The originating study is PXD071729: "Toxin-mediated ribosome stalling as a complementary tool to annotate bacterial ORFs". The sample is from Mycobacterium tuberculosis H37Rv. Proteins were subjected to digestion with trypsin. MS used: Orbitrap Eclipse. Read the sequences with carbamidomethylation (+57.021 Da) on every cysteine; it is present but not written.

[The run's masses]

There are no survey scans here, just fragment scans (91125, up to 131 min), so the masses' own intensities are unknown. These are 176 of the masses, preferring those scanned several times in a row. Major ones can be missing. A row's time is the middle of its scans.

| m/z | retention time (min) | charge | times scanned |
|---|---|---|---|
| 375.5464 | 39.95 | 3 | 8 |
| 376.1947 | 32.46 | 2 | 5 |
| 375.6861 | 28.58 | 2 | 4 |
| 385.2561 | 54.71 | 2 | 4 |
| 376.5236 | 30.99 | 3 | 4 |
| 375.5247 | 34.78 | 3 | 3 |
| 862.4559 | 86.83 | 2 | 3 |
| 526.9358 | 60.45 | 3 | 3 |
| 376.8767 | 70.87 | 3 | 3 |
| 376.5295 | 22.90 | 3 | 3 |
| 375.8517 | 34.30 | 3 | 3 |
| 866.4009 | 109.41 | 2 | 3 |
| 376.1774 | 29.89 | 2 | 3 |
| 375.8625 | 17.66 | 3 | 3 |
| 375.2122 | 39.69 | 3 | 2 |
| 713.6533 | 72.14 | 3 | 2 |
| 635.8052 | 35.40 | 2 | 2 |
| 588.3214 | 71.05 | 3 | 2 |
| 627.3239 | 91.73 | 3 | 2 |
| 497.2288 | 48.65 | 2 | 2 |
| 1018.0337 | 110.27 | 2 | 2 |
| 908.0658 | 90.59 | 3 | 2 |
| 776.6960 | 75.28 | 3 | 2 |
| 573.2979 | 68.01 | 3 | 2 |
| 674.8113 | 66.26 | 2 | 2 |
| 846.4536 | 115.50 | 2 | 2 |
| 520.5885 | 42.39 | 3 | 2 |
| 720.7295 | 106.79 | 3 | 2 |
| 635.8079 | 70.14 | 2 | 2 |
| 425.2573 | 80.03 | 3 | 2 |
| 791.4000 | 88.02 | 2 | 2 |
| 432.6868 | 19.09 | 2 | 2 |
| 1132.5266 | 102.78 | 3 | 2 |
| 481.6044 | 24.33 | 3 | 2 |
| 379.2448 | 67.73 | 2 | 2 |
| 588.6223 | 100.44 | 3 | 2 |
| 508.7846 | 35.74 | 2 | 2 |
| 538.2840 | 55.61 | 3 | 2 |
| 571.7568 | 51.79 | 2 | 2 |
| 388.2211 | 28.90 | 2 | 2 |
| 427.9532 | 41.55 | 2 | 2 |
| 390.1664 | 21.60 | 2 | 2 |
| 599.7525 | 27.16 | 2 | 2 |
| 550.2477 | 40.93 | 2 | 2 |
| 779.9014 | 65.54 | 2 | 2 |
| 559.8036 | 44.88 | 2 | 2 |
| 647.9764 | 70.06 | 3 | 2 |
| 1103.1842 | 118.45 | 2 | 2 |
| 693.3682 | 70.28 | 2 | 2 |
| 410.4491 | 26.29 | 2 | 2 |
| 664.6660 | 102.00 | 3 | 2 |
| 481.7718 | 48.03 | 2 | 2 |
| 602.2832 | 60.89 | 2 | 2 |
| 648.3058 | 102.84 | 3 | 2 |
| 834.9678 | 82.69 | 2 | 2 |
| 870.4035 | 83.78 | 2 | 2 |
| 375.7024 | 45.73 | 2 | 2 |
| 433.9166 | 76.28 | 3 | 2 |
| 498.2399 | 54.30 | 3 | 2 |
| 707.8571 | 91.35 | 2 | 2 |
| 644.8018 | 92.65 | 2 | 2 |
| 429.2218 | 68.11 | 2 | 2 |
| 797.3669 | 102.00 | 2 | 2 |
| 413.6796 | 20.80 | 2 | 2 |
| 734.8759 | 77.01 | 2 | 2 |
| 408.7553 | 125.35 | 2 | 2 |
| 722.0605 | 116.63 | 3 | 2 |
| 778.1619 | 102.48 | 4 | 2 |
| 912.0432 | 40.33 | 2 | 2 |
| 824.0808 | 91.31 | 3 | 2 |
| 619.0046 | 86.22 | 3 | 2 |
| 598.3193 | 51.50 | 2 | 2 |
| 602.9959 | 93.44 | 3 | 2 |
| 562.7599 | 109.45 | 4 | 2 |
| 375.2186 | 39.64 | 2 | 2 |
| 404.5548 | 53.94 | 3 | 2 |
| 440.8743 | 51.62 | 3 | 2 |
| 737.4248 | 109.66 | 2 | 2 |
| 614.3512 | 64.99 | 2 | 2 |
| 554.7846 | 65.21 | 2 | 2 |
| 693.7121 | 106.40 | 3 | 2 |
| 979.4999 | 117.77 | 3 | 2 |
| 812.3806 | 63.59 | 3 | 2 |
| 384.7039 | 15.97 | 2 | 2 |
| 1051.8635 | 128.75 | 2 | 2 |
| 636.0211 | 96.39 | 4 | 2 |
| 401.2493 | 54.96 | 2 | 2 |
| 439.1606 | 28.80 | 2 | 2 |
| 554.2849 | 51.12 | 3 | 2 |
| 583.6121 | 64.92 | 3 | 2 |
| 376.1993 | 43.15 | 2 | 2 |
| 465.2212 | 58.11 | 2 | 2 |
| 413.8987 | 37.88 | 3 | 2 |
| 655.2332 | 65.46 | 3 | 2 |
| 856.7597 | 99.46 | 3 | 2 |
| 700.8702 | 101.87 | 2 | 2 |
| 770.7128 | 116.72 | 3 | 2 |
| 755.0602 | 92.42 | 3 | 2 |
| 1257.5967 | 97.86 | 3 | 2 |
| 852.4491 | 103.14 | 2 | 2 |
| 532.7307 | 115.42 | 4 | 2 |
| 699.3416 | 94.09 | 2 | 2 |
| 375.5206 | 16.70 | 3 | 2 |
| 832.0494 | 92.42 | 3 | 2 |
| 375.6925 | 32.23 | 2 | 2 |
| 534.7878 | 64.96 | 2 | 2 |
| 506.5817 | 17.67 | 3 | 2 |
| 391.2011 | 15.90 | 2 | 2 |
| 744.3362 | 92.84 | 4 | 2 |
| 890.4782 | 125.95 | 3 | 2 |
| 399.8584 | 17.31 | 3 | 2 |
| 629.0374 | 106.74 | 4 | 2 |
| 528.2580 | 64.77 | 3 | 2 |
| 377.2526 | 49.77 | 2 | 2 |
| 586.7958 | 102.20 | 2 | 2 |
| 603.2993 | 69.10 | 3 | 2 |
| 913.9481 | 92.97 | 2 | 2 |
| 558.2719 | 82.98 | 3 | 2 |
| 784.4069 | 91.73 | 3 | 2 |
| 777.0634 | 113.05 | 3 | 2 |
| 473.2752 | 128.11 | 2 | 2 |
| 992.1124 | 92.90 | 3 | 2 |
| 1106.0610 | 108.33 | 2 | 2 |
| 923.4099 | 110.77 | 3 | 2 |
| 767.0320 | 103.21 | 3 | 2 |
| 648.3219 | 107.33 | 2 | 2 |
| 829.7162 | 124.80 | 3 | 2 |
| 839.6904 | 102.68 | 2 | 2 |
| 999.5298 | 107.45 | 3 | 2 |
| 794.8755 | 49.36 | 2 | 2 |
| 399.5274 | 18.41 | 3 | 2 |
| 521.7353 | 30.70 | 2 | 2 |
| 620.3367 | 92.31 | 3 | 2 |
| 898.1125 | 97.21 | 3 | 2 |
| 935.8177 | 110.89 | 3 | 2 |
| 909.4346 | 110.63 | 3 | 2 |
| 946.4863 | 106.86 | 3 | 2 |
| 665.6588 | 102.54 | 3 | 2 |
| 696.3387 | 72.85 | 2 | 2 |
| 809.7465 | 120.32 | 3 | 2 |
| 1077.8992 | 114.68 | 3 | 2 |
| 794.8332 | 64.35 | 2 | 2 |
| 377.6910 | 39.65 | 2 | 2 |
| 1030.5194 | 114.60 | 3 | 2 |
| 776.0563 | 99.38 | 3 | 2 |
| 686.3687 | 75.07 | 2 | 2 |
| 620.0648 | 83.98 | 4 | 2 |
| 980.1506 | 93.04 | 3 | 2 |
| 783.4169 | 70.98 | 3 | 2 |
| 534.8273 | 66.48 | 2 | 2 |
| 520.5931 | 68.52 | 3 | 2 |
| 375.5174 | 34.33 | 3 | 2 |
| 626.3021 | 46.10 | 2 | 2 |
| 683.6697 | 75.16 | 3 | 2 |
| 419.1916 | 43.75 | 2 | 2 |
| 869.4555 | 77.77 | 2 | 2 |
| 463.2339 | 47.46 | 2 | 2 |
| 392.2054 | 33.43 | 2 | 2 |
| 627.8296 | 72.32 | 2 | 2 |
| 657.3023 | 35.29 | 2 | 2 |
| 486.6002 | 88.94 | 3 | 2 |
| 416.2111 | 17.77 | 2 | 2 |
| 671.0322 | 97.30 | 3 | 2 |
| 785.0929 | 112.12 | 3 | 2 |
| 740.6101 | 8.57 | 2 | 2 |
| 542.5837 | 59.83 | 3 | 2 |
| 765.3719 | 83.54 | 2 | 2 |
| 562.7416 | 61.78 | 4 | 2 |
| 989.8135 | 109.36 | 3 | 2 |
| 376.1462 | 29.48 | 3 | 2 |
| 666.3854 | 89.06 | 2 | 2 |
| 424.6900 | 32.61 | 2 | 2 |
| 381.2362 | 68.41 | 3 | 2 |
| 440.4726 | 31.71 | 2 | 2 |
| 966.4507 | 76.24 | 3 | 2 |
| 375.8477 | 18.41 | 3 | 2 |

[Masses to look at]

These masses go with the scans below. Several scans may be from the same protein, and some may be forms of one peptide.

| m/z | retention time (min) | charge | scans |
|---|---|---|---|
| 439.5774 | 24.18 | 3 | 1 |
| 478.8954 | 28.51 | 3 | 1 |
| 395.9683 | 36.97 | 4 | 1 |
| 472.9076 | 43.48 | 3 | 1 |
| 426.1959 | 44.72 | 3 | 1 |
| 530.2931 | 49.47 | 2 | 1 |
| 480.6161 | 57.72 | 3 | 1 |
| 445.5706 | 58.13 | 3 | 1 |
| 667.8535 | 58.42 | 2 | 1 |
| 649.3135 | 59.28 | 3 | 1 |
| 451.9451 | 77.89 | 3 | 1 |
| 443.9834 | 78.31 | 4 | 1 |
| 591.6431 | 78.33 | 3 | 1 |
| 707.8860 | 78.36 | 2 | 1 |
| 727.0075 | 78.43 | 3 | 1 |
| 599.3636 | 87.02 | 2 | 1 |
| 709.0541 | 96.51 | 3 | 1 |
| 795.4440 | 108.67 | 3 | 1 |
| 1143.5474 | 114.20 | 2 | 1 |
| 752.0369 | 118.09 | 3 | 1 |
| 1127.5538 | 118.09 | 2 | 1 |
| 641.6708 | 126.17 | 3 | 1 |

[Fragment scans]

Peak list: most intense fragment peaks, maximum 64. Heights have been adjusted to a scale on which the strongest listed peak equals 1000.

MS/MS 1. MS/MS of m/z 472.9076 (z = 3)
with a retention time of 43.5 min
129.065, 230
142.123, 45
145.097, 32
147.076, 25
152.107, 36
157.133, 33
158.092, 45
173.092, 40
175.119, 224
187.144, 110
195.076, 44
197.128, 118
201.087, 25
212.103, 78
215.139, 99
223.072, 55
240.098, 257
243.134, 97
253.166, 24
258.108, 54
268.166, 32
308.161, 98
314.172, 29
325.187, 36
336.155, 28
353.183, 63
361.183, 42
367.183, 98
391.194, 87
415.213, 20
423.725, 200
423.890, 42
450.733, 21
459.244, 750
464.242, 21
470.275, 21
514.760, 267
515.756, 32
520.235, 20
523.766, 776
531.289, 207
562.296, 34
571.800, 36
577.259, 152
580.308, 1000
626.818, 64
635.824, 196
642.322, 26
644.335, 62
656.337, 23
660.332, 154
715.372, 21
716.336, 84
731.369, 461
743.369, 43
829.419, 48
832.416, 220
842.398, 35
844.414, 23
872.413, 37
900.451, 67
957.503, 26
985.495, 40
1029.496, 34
Leading candidate: EQLEALRGESER (prob. 99%)
Matched peaks: 158.09 [y1-NH3]; 173.09 [EA-CO internal]; 175.12 [y1]; 201.09 [EA internal]; 215.14 [LE-CO internal]; 240.10 [b2-H2O]; 243.13 [LE internal]; 258.11 [b2]; 314.17 [LEA internal]; 353.18 [b3-H2O]; 367.18 [y6++]; 391.19 [y3]; 415.21 [y7-NH3++]; 423.73 [y7++]; 450.73 [y8-NH3++]; 459.24 [y8++]; 470.28 [EALR internal]; 514.76 [y9-H2O++]; 520.24 [y4]; 523.77 [y9++]; 577.26 [y5]; 580.31 [y10++]; 635.82 [y11-NH3++]; 644.34 [y11++]; 716.34 [y6-NH3]; 829.42 [y7-NH3]; 900.45 [y8-NH3]; 1029.50 [y9-NH3]

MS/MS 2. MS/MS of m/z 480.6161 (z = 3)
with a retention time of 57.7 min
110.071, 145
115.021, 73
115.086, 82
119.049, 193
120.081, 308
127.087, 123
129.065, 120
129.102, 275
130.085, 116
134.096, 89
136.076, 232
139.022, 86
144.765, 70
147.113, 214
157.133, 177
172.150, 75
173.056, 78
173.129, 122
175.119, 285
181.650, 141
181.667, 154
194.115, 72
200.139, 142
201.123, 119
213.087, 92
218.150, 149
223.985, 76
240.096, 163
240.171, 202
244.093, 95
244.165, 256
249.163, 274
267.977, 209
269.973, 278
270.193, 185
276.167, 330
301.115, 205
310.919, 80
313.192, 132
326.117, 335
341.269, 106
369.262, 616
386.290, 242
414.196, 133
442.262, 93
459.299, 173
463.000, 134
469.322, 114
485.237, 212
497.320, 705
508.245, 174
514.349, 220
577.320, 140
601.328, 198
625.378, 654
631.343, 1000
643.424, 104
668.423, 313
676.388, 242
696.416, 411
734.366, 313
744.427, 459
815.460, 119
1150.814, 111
Leading candidate: RLVQQAIGDQLAK (prob. 99%)
Matched peaks: 127.09 [b2-NH3++]; 129.10 [y1-H2O]; 130.09 [y1-NH3]; 147.11 [y1]; 173.06 [GD internal]; 200.14 [y2-H2O]; 201.12 [y2-NH3]; 218.15 [y2]; 244.09 [DQ internal]; 249.16 [b4++]; 270.19 [b2]; 301.12 [GDQ internal]; 313.19 [b5++]; 341.27 [a3]; 369.26 [b3]; 414.20 [IGDQ internal]; 442.26 [y4-NH3]; 459.30 [y4]; 469.32 [a4]; 497.32 [b4]; 577.32 [y11-NH3++]; 625.38 [b5]; 631.34 [y6]; 668.42 [a6]; 696.42 [b6]; 744.43 [y7]; 815.46 [y8]

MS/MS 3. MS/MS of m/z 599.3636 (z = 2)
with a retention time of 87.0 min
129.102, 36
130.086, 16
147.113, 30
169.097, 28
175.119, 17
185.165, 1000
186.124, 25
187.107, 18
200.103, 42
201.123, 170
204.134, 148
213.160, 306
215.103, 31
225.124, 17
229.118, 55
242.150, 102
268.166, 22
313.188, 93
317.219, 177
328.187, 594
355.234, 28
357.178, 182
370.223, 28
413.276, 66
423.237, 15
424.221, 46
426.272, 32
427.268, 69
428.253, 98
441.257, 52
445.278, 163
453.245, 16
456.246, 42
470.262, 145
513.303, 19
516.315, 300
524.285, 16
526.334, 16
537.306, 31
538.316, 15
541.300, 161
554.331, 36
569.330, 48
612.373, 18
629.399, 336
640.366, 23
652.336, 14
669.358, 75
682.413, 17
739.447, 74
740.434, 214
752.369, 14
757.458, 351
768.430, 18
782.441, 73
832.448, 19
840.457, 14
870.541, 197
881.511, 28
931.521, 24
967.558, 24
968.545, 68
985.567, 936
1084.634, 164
Leading candidate: IVDIQLAQLGK (prob. 99%)
Matched peaks: 129.10 [y1-H2O]; 130.09 [y1-NH3]; 147.11 [y1]; 185.17 [a2]; 186.12 [y2-H2O]; 187.11 [y2-NH3]; 200.10 [AQ internal]; 201.12 [DI-CO internal]; 204.13 [y2]; 213.16 [b2]; 215.10 [VD internal]; 229.12 [DI internal]; 242.15 [IQ internal]; 313.19 [QLA internal]; 317.22 [y3]; 328.19 [b3]; 355.23 [IQL internal]; 357.18 [DIQ internal]; 426.27 [IQLA internal]; 427.27 [y4-H2O]; 428.25 [y4-NH3]; 445.28 [y4]; 456.25 [VDIQ internal]; 470.26 [DIQL internal]; 516.32 [y5]; 569.33 [b5]; 612.37 [y6-NH3]; 629.40 [y6]; 682.41 [b6]; 740.43 [y7-NH3]; 757.46 [y7]; 870.54 [y8]; 881.51 [b8]; 967.56 [y9-H2O]; 968.55 [y9-NH3]; 985.57 [y9]; 1084.63 [y10]

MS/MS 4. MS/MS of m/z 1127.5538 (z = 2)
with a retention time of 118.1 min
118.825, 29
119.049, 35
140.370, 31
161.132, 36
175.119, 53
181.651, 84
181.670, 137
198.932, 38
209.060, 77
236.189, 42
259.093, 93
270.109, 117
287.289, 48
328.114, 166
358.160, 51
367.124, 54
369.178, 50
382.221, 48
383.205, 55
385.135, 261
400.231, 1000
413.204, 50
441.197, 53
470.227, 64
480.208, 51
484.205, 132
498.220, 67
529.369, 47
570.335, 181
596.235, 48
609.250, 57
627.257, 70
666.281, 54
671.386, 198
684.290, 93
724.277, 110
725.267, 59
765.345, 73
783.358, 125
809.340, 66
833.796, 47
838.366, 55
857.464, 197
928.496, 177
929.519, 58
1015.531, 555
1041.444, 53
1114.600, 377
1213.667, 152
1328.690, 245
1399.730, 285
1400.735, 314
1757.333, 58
Leading candidate: EEVGPDDIADVVSAWTGIPAGR (prob. 99%)
Matched peaks: 175.12 [y1]; 259.09 [b2]; 270.11 [GPD internal]; 328.11 [PDD internal]; 358.16 [b3]; 369.18 [VGPD internal]; 382.22 [y4-H2O]; 383.21 [y4-NH3]; 385.14 [GPDD internal]; 400.23 [y4]; 441.20 [PDDI internal]; 570.34 [y6]; 609.25 [b6-H2O]; 627.26 [b6]; 671.39 [y7]; 724.28 [b7-H2O]; 857.46 [y8]; 928.50 [y9]; 1015.53 [y10]; 1041.44 [b10]; 1114.60 [y11]; 1213.67 [y12]; 1328.69 [y13]; 1399.73 [y14]; 1400.74 [y14 iso1]

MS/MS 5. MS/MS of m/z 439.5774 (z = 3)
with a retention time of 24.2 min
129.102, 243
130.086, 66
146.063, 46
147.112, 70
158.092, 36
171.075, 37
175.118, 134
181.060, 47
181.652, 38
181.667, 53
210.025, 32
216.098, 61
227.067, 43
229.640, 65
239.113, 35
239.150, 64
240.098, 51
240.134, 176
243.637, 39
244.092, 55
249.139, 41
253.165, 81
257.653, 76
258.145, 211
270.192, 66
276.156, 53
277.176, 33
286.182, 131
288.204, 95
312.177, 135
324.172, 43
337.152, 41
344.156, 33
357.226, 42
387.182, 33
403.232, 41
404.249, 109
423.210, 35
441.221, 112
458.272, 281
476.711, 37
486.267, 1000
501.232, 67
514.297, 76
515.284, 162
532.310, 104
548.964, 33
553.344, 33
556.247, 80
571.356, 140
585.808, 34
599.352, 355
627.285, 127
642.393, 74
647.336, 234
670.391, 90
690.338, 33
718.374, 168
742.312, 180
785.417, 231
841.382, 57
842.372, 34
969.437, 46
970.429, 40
Leading candidate: LRSELADQKEK (prob. 99%)
Matched peaks: 129.10 [y1-H2O]; 130.09 [y1-NH3]; 147.11 [y1]; 216.10 [DQ-CO internal]; 243.64 [b4++]; 244.09 [DQ internal]; 253.17 [b2-NH3]; 257.65 [y4-H2O++]; 258.15 [y2-H2O]; 270.19 [b2]; 276.16 [y2]; 324.17 [y5++]; 357.23 [b3]; 404.25 [y3]; 458.27 [a4]; 486.27 [b4]; 501.23 [DQKE internal]; 514.30 [y4-H2O]; 515.28 [y4-NH3]; 532.31 [y4]; 571.36 [a5]; 585.81 [b10++]; 599.35 [b5]; 642.39 [a6]; 647.34 [y5]; 670.39 [b6]; 718.37 [y6]; 785.42 [b7]
Likely interfering peptide: MSQQVDADEHR, charge 3, m/z 439.19; its peaks: 175.12 [y1]; 312.18 [y2]; 441.22 [y3]; 556.25 [y4]; 627.29 [y5]; 742.31 [y6]; 841.38 [y7]; 969.44 [y8]

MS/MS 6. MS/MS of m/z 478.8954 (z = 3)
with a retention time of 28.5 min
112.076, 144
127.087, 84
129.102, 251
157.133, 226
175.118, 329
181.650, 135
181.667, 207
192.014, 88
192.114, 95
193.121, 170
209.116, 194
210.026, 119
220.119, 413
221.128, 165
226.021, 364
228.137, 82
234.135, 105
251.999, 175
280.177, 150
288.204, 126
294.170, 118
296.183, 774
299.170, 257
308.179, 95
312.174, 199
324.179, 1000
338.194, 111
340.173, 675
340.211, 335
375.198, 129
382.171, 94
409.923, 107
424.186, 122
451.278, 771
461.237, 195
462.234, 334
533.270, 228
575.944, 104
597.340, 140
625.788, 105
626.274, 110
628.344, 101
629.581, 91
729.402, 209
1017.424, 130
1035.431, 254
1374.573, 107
Leading candidate: ALSKEEDEASAER (prob. 95%)
Matched peaks: 157.13 [a2]; 175.12 [y1]; 375.20 [y3]; 462.23 [y4]; 533.27 [y5]; 625.79 [y11++]; 1017.42 [y9-H2O]; 1035.43 [y9]

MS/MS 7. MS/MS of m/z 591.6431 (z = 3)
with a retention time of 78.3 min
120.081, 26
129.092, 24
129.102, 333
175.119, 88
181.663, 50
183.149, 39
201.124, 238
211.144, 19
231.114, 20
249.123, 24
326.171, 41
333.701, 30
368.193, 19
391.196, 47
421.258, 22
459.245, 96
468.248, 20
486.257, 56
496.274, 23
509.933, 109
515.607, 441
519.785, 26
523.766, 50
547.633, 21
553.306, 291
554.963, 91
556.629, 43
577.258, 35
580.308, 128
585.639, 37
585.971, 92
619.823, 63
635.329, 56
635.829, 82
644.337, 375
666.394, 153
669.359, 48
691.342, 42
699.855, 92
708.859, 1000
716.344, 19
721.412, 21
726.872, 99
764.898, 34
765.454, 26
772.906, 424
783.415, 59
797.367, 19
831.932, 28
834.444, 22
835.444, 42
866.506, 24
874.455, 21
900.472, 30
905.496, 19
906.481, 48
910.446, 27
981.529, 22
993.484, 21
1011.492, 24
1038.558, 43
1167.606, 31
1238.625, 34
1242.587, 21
Against scan 1, this peptide measures about 356.21 Da heavier. Shared peaks include that scan's y1, y3, y5, y8++, y9++, y10++ and y11++.
Leading candidate: DLKEQLEALRGESER (prob. 99%)
Matched peaks: 175.12 [y1]; 201.12 [a2]; 391.20 [y3]; 459.25 [y8++]; 468.25 [b4-H2O]; 486.26 [b4]; 515.61 [y13+++]; 523.77 [y9++]; 577.26 [y5]; 580.31 [y10++]; 585.64 [p-H2O+++]; 585.97 [p-NH3+++]; 635.33 [y11-H2O++]; 635.83 [y11-NH3++]; 644.34 [y11++]; 699.86 [y12-H2O++]; 708.86 [y12++]; 726.87 [b13-NH3++]; 772.91 [y13++]; 910.45 [b8-NH3]

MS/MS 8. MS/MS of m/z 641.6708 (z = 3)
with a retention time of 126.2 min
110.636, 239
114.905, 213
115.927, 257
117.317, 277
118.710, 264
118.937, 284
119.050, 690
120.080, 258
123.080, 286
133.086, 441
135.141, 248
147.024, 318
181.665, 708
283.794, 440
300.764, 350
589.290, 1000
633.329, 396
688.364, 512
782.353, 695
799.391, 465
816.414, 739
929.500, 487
Leading candidate: AHPDVFDVLLQVLDEGR (prob. 90%)
Matched peaks: 120.08 [imm(F)]; 589.29 [y5]; 688.36 [y6]; 782.35 [b7]; 799.39 [y7-NH3]; 816.41 [y7]; 929.50 [y8]

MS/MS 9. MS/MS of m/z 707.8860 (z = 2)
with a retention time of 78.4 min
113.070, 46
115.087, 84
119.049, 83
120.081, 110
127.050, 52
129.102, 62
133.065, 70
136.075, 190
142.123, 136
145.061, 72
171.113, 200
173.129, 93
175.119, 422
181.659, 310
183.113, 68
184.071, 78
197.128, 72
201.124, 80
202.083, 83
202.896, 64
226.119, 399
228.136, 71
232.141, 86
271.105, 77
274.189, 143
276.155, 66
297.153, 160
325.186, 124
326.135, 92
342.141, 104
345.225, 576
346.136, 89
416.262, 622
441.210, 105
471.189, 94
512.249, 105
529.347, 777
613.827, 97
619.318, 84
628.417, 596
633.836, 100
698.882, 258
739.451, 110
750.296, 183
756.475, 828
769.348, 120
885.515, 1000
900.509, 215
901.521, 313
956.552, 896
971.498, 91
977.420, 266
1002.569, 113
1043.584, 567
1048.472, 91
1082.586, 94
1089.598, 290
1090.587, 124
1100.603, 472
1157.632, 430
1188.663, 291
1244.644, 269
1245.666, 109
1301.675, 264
Leading candidate: LGSGGSAEQVLAAVR (prob. 99%)
Matched peaks: 127.05 [GS-H2O internal]; 145.06 [GS internal]; 171.11 [b2]; 175.12 [y1]; 184.07 [GSG-H2O internal]; 202.08 [GSG internal]; 228.14 [QV internal]; 274.19 [y2]; 297.15 [b4-H2O]; 345.23 [y3]; 416.26 [y4]; 441.21 [b6-H2O]; 512.25 [b7-H2O]; 529.35 [y5]; 613.83 [y13-H2O++]; 628.42 [y6]; 698.88 [p-H2O++]; 739.45 [y7-NH3]; 756.48 [y7]; 769.35 [b9-H2O]; 885.52 [y8]; 956.55 [y9]; 1043.58 [y10]; 1082.59 [y11-H2O]; 1100.60 [y11]; 1157.63 [y12]; 1301.68 [y14]

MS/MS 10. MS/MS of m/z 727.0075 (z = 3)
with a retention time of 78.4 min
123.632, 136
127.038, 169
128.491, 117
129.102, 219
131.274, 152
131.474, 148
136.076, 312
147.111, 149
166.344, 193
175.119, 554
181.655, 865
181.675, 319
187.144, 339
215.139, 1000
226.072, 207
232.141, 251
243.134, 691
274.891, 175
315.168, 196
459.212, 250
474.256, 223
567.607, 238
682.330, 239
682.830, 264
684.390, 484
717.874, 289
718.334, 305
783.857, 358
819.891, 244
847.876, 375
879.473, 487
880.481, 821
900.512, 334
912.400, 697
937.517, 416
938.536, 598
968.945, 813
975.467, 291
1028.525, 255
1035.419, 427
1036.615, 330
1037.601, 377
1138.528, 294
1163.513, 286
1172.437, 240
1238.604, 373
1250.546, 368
Leading candidate: LEIEEMALSKEEDEASAER (prob. 90%)
Matched peaks: 175.12 [y1]; 215.14 [a2]; 243.13 [b2]; 847.88 [y15++]; 912.40 [y16++]; 968.95 [y17++]; 1035.42 [y9]; 1163.51 [y10]; 1250.55 [y11]

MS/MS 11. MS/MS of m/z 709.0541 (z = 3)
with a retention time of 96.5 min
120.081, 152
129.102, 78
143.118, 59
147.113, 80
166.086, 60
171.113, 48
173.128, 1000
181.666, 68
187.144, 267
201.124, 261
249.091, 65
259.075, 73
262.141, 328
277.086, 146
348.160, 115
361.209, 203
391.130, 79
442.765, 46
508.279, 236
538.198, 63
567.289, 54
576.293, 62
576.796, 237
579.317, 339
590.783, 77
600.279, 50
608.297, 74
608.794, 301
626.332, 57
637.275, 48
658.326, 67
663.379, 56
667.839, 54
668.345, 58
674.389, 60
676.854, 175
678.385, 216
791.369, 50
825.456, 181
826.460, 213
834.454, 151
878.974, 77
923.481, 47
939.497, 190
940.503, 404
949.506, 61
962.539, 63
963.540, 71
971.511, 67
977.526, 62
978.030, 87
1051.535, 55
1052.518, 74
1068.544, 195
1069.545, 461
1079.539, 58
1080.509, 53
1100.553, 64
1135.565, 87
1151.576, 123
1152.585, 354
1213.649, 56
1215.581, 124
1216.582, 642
Leading candidate: VAGGADTLLLLEHPAVYTAGR via the M+1 peak (prob. 90%)
Matched peaks: 143.12 [a2]; 171.11 [b2]; 567.29 [y5]; 834.45 [y8]; 940.50 [y18-NH3++]; 971.51 [y9]; 977.53 [y19++]; 978.03 [y19++ iso1]; 1100.55 [y10]; 1213.65 [y11]

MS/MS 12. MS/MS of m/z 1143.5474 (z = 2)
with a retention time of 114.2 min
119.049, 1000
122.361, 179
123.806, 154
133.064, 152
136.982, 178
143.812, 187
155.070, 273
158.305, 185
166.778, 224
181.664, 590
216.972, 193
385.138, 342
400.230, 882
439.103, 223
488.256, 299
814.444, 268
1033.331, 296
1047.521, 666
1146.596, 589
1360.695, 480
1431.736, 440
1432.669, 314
Leading candidate: EEVGPDDIADVVSAW[Dioxidation]TGIPAGR (prob. 35%)
Matched peaks: 385.14 [GPDD internal]; 400.23 [y4]; 1047.52 [y10]; 1146.60 [y11]; 1360.70 [y13]; 1431.74 [y14]

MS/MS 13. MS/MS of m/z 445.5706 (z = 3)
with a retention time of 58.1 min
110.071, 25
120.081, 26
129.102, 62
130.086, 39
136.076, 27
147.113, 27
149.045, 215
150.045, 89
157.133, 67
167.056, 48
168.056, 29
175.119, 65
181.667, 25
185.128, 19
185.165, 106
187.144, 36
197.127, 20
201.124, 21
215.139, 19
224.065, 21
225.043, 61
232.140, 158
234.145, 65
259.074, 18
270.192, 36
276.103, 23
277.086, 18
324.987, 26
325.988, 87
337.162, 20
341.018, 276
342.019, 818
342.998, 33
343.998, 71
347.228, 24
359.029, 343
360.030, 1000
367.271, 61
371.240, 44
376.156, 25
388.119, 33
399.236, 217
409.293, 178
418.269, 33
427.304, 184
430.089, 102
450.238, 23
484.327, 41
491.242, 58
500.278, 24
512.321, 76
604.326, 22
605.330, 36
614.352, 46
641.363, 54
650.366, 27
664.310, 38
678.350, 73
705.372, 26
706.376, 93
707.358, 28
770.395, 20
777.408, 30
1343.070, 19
Leading candidate: RLEIEEM[Oxidation]ALSK (prob. 90%)
Matched peaks: 129.10 [y1-H2O]; 130.09 [y1-NH3]; 147.11 [y1]; 201.12 [y4-NH3++]; 234.15 [y2]; 270.19 [b2]; 347.23 [y3]; 371.24 [a3]; 399.24 [b3]; 418.27 [y4]; 484.33 [a4]; 512.32 [b4]; 641.36 [b5]

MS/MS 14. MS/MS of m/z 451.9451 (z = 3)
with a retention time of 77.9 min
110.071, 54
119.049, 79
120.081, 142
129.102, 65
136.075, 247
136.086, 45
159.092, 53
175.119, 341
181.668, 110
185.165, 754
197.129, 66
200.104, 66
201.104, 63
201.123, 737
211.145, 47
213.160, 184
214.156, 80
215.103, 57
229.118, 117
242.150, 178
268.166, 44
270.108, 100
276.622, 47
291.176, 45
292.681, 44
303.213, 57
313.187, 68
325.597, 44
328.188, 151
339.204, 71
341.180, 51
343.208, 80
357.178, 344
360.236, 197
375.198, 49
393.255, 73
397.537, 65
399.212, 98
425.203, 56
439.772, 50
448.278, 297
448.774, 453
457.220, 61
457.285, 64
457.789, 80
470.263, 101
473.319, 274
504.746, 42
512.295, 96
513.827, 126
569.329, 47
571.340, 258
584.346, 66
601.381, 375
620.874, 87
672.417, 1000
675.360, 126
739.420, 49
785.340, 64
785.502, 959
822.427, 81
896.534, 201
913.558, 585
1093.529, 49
Relative to scan 3, the neutral mass is about 156.10 Da heavier. Shared peaks include scan 3's b2, b3 and b5. Shifted by that mass: scan 3's y1 to 303.21 (y2 here), y2 to 360.24 (y3 here), y3 to 473.32 (y4 here), y4 to 601.38 (y5 here), y5 to 672.42 (y6 here).
Leading candidate: IVDIQLAQLGKR (prob. 99%)
Matched peaks: 175.12 [y1]; 185.17 [a2]; 200.10 [AQ internal]; 201.12 [DI-CO internal]; 213.16 [b2]; 214.16 [IQ-CO internal]; 215.10 [VD internal]; 229.12 [DI internal]; 242.15 [IQ internal]; 292.68 [y5-NH3++]; 303.21 [y2]; 313.19 [QLA internal]; 328.19 [b3]; 343.21 [y3-NH3]; 357.18 [DIQ internal]; 360.24 [y3]; 393.26 [y7++]; 448.77 [y8-NH3++]; 457.29 [y8++]; 470.26 [DIQL internal]; 473.32 [y4]; 513.83 [y9++]; 569.33 [b5]; 571.34 [y10++]; 584.35 [y5-NH3]; 601.38 [y5]; 620.87 [y11++]; 672.42 [y6]; 785.50 [y7]; 896.53 [y8-NH3]; 913.56 [y8]

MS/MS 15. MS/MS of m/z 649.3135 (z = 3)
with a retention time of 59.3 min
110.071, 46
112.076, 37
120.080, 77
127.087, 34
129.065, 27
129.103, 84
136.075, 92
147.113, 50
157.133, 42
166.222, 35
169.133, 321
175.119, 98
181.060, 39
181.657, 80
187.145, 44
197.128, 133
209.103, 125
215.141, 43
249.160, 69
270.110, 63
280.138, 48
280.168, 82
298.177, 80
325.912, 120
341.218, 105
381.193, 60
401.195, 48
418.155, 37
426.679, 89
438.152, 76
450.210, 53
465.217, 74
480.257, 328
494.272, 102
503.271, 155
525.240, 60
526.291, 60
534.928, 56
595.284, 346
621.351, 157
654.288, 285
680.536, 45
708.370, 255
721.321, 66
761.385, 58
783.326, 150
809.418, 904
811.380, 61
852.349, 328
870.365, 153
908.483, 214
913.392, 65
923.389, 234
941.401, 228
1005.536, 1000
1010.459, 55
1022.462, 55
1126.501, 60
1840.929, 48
Leading candidate: AHATSGEESAPVTIDAAYR (prob. 99%)
Matched peaks: 110.07 [imm(H)]; 136.08 [imm(Y)]; 169.13 [PV-CO internal]; 175.12 [y1]; 187.15 [TI-CO internal]; 197.13 [PV internal]; 209.10 [b2]; 215.14 [TI internal]; 280.14 [b3]; 298.18 [PVT internal]; 381.19 [b4]; 426.68 [b9-H2O++]; 450.21 [b5-H2O]; 480.26 [y4]; 494.27 [y9-H2O++]; 503.27 [y9++]; 525.24 [b6]; 526.29 [PVTID internal]; 595.28 [y5]; 654.29 [b7]; 708.37 [y6]; 783.33 [b8]; 809.42 [y7]; 852.35 [b9-H2O]; 870.37 [b9]; 908.48 [y8]; 923.39 [b10-H2O]; 941.40 [b10]; 1005.54 [y9]

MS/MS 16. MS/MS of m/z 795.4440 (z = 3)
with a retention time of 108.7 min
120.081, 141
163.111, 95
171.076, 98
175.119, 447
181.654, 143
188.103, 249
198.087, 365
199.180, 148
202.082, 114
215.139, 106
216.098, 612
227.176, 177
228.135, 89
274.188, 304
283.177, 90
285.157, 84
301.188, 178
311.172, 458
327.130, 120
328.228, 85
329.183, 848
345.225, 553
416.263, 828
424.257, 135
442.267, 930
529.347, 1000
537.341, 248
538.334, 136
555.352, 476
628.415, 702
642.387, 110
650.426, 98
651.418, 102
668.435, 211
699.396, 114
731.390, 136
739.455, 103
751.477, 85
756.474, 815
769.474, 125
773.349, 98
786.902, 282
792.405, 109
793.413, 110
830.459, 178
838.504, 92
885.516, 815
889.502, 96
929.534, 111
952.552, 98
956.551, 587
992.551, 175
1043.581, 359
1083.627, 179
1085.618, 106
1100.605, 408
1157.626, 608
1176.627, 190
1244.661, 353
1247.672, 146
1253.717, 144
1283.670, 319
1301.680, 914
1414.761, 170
Relative to scan 9, this peptide measures about 969.55 Da heavier. Shared peaks include scan 9's y6, y7, y8, y9, y10, y11, y12 and y14.
Leading candidate: NTILILTSNLGSGGSAEQVLAAVR (prob. 99%)
Matched peaks: 175.12 [y1]; 188.10 [a2]; 198.09 [b2-H2O]; 199.18 [IL-CO internal]; 202.08 [SN internal]; 215.14 [TI internal]; 216.10 [b2]; 227.18 [IL internal]; 228.14 [NL internal]; 274.19 [y2]; 285.16 [NLG internal]; 301.19 [a3]; 311.17 [b3-H2O]; 329.18 [b3]; 345.23 [y3]; 416.26 [y4]; 424.26 [b4-H2O]; 442.27 [b4]; 529.35 [y5]; 537.34 [b5-H2O]; 555.35 [b5]; 628.42 [y6]; 650.43 [b6-H2O]; 668.44 [b6]; 751.48 [b7-H2O]; 756.47 [y7]; 838.50 [b8-H2O]; 885.52 [y8]; 952.55 [b9-H2O]; 956.55 [y9]; 1043.58 [y10]; 1100.61 [y11]; 1157.63 [y12]; 1244.66 [y13]; 1283.67 [y14-H2O]; 1301.68 [y14]; 1414.76 [y15]

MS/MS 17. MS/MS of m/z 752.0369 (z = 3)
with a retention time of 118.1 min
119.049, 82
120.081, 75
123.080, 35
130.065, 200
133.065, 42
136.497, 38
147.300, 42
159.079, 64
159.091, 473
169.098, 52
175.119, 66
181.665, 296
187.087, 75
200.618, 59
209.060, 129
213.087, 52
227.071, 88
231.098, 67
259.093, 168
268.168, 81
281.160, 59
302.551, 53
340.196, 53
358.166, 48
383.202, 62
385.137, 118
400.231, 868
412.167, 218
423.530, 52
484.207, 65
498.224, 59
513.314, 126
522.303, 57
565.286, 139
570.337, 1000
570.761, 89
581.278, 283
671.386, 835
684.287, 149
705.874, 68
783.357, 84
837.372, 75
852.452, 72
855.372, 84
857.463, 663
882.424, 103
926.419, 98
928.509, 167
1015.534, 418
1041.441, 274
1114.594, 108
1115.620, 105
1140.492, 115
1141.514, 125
Same neutral mass as scan 4, in a different charge state and at about the same time. Recurring here: scan 4's y1, y4, y6, y7, y8, y9, y10 and y11.
Leading candidate: EEVGPDDIADVVSAWTGIPAGR (prob. 99%)
Matched peaks: 159.09 [imm(W)]; 169.10 [PA internal]; 175.12 [y1]; 200.62 [y4++]; 213.09 [PD internal]; 231.10 [a2]; 259.09 [b2]; 268.17 [GIP internal]; 358.17 [b3]; 383.20 [y4-NH3]; 385.14 [GPDD internal]; 400.23 [y4]; 513.31 [y5]; 570.34 [y6]; 671.39 [y7]; 837.37 [b8-H2O]; 855.37 [b8]; 857.46 [y8]; 926.42 [b9]; 928.51 [y9]; 1015.53 [y10]; 1041.44 [b10]; 1114.59 [y11]; 1140.49 [b11]

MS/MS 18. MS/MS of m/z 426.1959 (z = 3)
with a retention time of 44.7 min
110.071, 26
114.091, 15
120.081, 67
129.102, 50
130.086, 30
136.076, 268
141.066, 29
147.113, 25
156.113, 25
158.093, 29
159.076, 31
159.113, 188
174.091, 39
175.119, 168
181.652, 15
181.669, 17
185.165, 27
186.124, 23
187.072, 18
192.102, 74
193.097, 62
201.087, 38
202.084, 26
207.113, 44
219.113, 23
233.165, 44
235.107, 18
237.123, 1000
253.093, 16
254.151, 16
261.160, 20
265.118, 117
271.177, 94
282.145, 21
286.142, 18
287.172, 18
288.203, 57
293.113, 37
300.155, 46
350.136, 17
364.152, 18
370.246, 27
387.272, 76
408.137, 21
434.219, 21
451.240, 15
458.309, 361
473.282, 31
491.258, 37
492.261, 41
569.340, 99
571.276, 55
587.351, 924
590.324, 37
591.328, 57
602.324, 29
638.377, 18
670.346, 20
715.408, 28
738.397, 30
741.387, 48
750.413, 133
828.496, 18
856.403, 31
Leading candidate: ADAYDAVHQMR (prob. 90%)
Matched peaks: 110.07 [imm(H)]; 136.08 [imm(Y)]; 158.09 [y1-NH3]; 159.08 [a2]; 175.12 [y1]; 187.07 [b2]; 286.14 [y4++]; 434.22 [y3]; 571.28 [y4]; 670.35 [y5]; 741.39 [y6]; 856.40 [y7]
Likely interfering peptide: TYEAVIR, charge 2, m/z 426.23; its peaks: 265.12 [b2]; 288.20 [y2]; 387.27 [y3]; 458.31 [y4]; 587.35 [y5]; 750.41 [y6]

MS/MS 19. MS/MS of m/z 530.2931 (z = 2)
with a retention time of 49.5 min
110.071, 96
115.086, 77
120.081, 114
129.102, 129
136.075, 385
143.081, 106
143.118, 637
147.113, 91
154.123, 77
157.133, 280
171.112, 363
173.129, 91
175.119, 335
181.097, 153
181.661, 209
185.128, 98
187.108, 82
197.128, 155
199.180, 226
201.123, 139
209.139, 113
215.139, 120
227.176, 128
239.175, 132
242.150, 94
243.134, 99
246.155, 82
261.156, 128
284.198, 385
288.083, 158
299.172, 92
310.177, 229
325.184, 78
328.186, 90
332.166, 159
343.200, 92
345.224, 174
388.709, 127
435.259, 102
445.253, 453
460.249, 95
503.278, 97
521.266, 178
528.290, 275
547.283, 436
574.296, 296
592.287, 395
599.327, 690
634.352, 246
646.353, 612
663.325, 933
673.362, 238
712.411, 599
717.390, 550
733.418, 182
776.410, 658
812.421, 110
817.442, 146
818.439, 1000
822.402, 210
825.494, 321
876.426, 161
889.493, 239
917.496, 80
Leading candidate: AAVTAVSDAVR (prob. 99%)
Matched peaks: 115.09 [a2]; 143.08 [b2]; 175.12 [y1]; 242.15 [b3]; 325.18 [b4-H2O]; 343.20 [b4]; 345.22 [y3]; 460.25 [y4]; 547.28 [y5]; 646.35 [y6]; 717.39 [y7]; 818.44 [y8]; 917.50 [y9]
Likely interfering peptide: AVILAM[Oxidation]GAAAR, charge 2, m/z 530.30; its peaks: 171.11 [b2]; 246.16 [y2]; 284.20 [b3]; 445.25 [y5]; 592.29 [y6]; 663.33 [y7]; 776.41 [y8]; 889.49 [y9]

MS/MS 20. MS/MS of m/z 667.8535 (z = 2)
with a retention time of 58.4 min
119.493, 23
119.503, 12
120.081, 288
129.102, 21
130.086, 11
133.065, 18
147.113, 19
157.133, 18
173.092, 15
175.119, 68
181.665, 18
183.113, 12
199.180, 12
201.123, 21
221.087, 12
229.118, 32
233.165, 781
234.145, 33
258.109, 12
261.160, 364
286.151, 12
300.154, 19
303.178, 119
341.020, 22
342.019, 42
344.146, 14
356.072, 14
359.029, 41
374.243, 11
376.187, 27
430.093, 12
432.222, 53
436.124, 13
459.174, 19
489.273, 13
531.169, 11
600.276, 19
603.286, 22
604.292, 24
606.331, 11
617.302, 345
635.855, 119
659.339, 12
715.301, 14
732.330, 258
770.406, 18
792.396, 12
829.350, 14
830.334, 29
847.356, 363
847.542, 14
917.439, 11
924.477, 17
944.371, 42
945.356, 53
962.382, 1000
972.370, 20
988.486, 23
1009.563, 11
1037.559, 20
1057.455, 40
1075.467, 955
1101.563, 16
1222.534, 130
Leading candidate: RLEIEEM[Oxidation]ALSK (prob. 90%)
Matched peaks: 129.10 [y1-H2O]; 130.09 [y1-NH3]; 147.11 [y1]; 234.15 [y2]; 635.86 [p-CH4SO++]; 659.34 [p-NH3++]; 770.41 [b6]; 917.44 [b7]; 924.48 [b8-CH4SO]; 988.49 [b8]; 1037.56 [b9-CH4SO]; 1101.56 [b9]
Likely interfering peptide: LFIDDDGQEQR, charge 2, m/z 668.31; its peaks: 175.12 [y1]; 261.16 [b2]; 303.18 [y2]; 374.24 [b3]; 432.22 [y3]; 489.27 [b4]; 617.30 [y5]; 732.33 [y6]; 847.36 [y7]; 962.38 [y8]; 1075.47 [y9]; 1222.53 [y10]

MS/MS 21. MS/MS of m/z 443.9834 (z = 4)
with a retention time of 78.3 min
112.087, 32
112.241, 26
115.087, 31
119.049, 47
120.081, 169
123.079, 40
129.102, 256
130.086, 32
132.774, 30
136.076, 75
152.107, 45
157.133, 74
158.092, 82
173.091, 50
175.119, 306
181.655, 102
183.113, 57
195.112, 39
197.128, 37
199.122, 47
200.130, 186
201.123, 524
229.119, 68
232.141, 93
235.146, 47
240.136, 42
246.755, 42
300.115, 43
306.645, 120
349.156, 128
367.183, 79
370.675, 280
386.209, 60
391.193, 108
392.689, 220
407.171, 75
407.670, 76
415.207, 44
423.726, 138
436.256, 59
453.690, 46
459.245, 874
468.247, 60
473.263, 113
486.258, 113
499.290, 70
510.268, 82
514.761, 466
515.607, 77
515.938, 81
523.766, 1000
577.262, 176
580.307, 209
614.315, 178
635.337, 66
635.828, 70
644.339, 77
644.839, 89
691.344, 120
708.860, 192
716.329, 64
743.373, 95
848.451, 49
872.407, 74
Same neutral mass as scan 7, at another charge and at about the same time. Shared peaks include that scan's y3, y5, y8++, y9++, y10++, y11++, y12++ and y13+++.
Leading candidate: DLKEQLEALRGESER (prob. 99%)
Matched peaks: 112.09 [imm(R-NH3)]; 158.09 [y1-NH3]; 175.12 [y1]; 201.12 [a2]; 229.12 [b2]; 367.18 [y6++]; 391.19 [y3]; 423.73 [y7++]; 459.25 [y8++]; 468.25 [b4-H2O]; 486.26 [b4]; 499.29 [LKEQ internal]; 514.76 [y9-H2O++]; 515.61 [y13+++]; 515.94 [y13+++ iso1]; 523.77 [y9++]; 577.26 [y5]; 580.31 [y10++]; 614.32 [b5]; 635.34 [y11-H2O++]; 635.83 [y11-NH3++]; 644.34 [y11++]; 644.84 [y11++ iso1]; 708.86 [y12++]; 716.33 [y6-NH3]

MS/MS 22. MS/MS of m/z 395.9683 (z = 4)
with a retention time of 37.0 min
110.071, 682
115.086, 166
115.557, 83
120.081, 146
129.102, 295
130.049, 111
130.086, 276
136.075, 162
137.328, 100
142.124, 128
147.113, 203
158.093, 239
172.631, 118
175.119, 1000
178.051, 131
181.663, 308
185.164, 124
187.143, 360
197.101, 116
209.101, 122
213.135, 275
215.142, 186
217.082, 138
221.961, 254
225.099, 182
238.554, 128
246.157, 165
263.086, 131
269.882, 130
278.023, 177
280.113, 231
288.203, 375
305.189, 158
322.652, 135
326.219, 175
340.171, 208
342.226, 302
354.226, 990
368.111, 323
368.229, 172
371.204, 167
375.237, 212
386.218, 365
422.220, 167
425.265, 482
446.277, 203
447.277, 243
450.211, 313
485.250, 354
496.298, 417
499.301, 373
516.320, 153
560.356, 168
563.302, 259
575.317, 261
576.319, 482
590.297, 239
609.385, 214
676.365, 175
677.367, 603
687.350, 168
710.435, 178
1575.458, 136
Leading candidate: GRKPTDSETLAHIR (prob. 99%)
Matched peaks: 110.07 [imm(H)]; 158.09 [y1-NH3]; 175.12 [y1]; 197.10 [b2-NH3]; 213.14 [y3++]; 288.20 [y2]; 342.23 [b3]; 425.27 [y3]; 496.30 [y4]; 609.39 [y5]; 710.44 [y6]

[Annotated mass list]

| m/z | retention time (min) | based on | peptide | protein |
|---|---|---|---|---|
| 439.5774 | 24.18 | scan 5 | LRSELADQKEK | clpB |
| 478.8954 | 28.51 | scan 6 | ALSKEEDEASAER | clpB |
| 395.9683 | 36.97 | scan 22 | GRKPTDSETLAHIR | Rv0898c |
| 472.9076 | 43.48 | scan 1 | EQLEALRGESER | clpB |
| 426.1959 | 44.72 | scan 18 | ADAYDAVHQMR | Rv2226 (or a close relative) |
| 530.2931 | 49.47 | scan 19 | AAVTAVSDAVR | clpB |
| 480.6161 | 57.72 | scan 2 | RLVQQAIGDQLAK | clpB |
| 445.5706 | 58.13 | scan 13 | RLEIEEM[Oxidation]ALSK | clpB |
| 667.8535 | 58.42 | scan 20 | RLEIEEM[Oxidation]ALSK | clpB |
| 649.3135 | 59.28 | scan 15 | AHATSGEESAPVTIDAAYR | Rv2226 (or a close relative) |
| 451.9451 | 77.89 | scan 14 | IVDIQLAQLGKR | clpB |
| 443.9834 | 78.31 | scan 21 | DLKEQLEALRGESER | clpB |
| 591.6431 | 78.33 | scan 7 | DLKEQLEALRGESER | clpB |
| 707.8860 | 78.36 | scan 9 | LGSGGSAEQVLAAVR | clpB |
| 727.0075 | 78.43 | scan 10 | LEIEEMALSKEEDEASAER | clpB |
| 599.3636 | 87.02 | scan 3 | IVDIQLAQLGK | clpB |
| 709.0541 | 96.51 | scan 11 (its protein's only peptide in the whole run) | VAGGADTLLLLEHPAVYTAGR via the M+1 peak | lipB (rests on one peptide) |
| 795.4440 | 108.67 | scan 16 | NTILILTSNLGSGGSAEQVLAAVR | clpB |
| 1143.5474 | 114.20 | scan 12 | EEVGPDDIADVVSAW[Dioxidation]TGIPAGR (only a guess) | clpB, if the peptide is right |
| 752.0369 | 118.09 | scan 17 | EEVGPDDIADVVSAWTGIPAGR | clpB |
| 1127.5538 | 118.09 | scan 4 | EEVGPDDIADVVSAWTGIPAGR | clpB |
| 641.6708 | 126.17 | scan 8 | AHPDVFDVLLQVLDEGR | clpB |

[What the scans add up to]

- Scans 1, 2, 3, 4, 5, 6, 7, 8, 9, 10, 13, 14, 16, 17, 19, 20 and 21: 14 peptides of Chaperone protein ClpB (clpB, P9WPD1). These scans cover residues 422-441, 445-455, 475-489, 531-552, 577-587, 684-700, 713-736, 764-775 and 809-821 of its 848 residues. Scan 12 may belong here too.
- Scans 15 and 18: 2 peptides of Uncharacterized protein Rv2226 (Rv2226, P9WLH9). These scans cover residues 255-265 and 373-391 of its 513 residues. Each could also come from a close relative.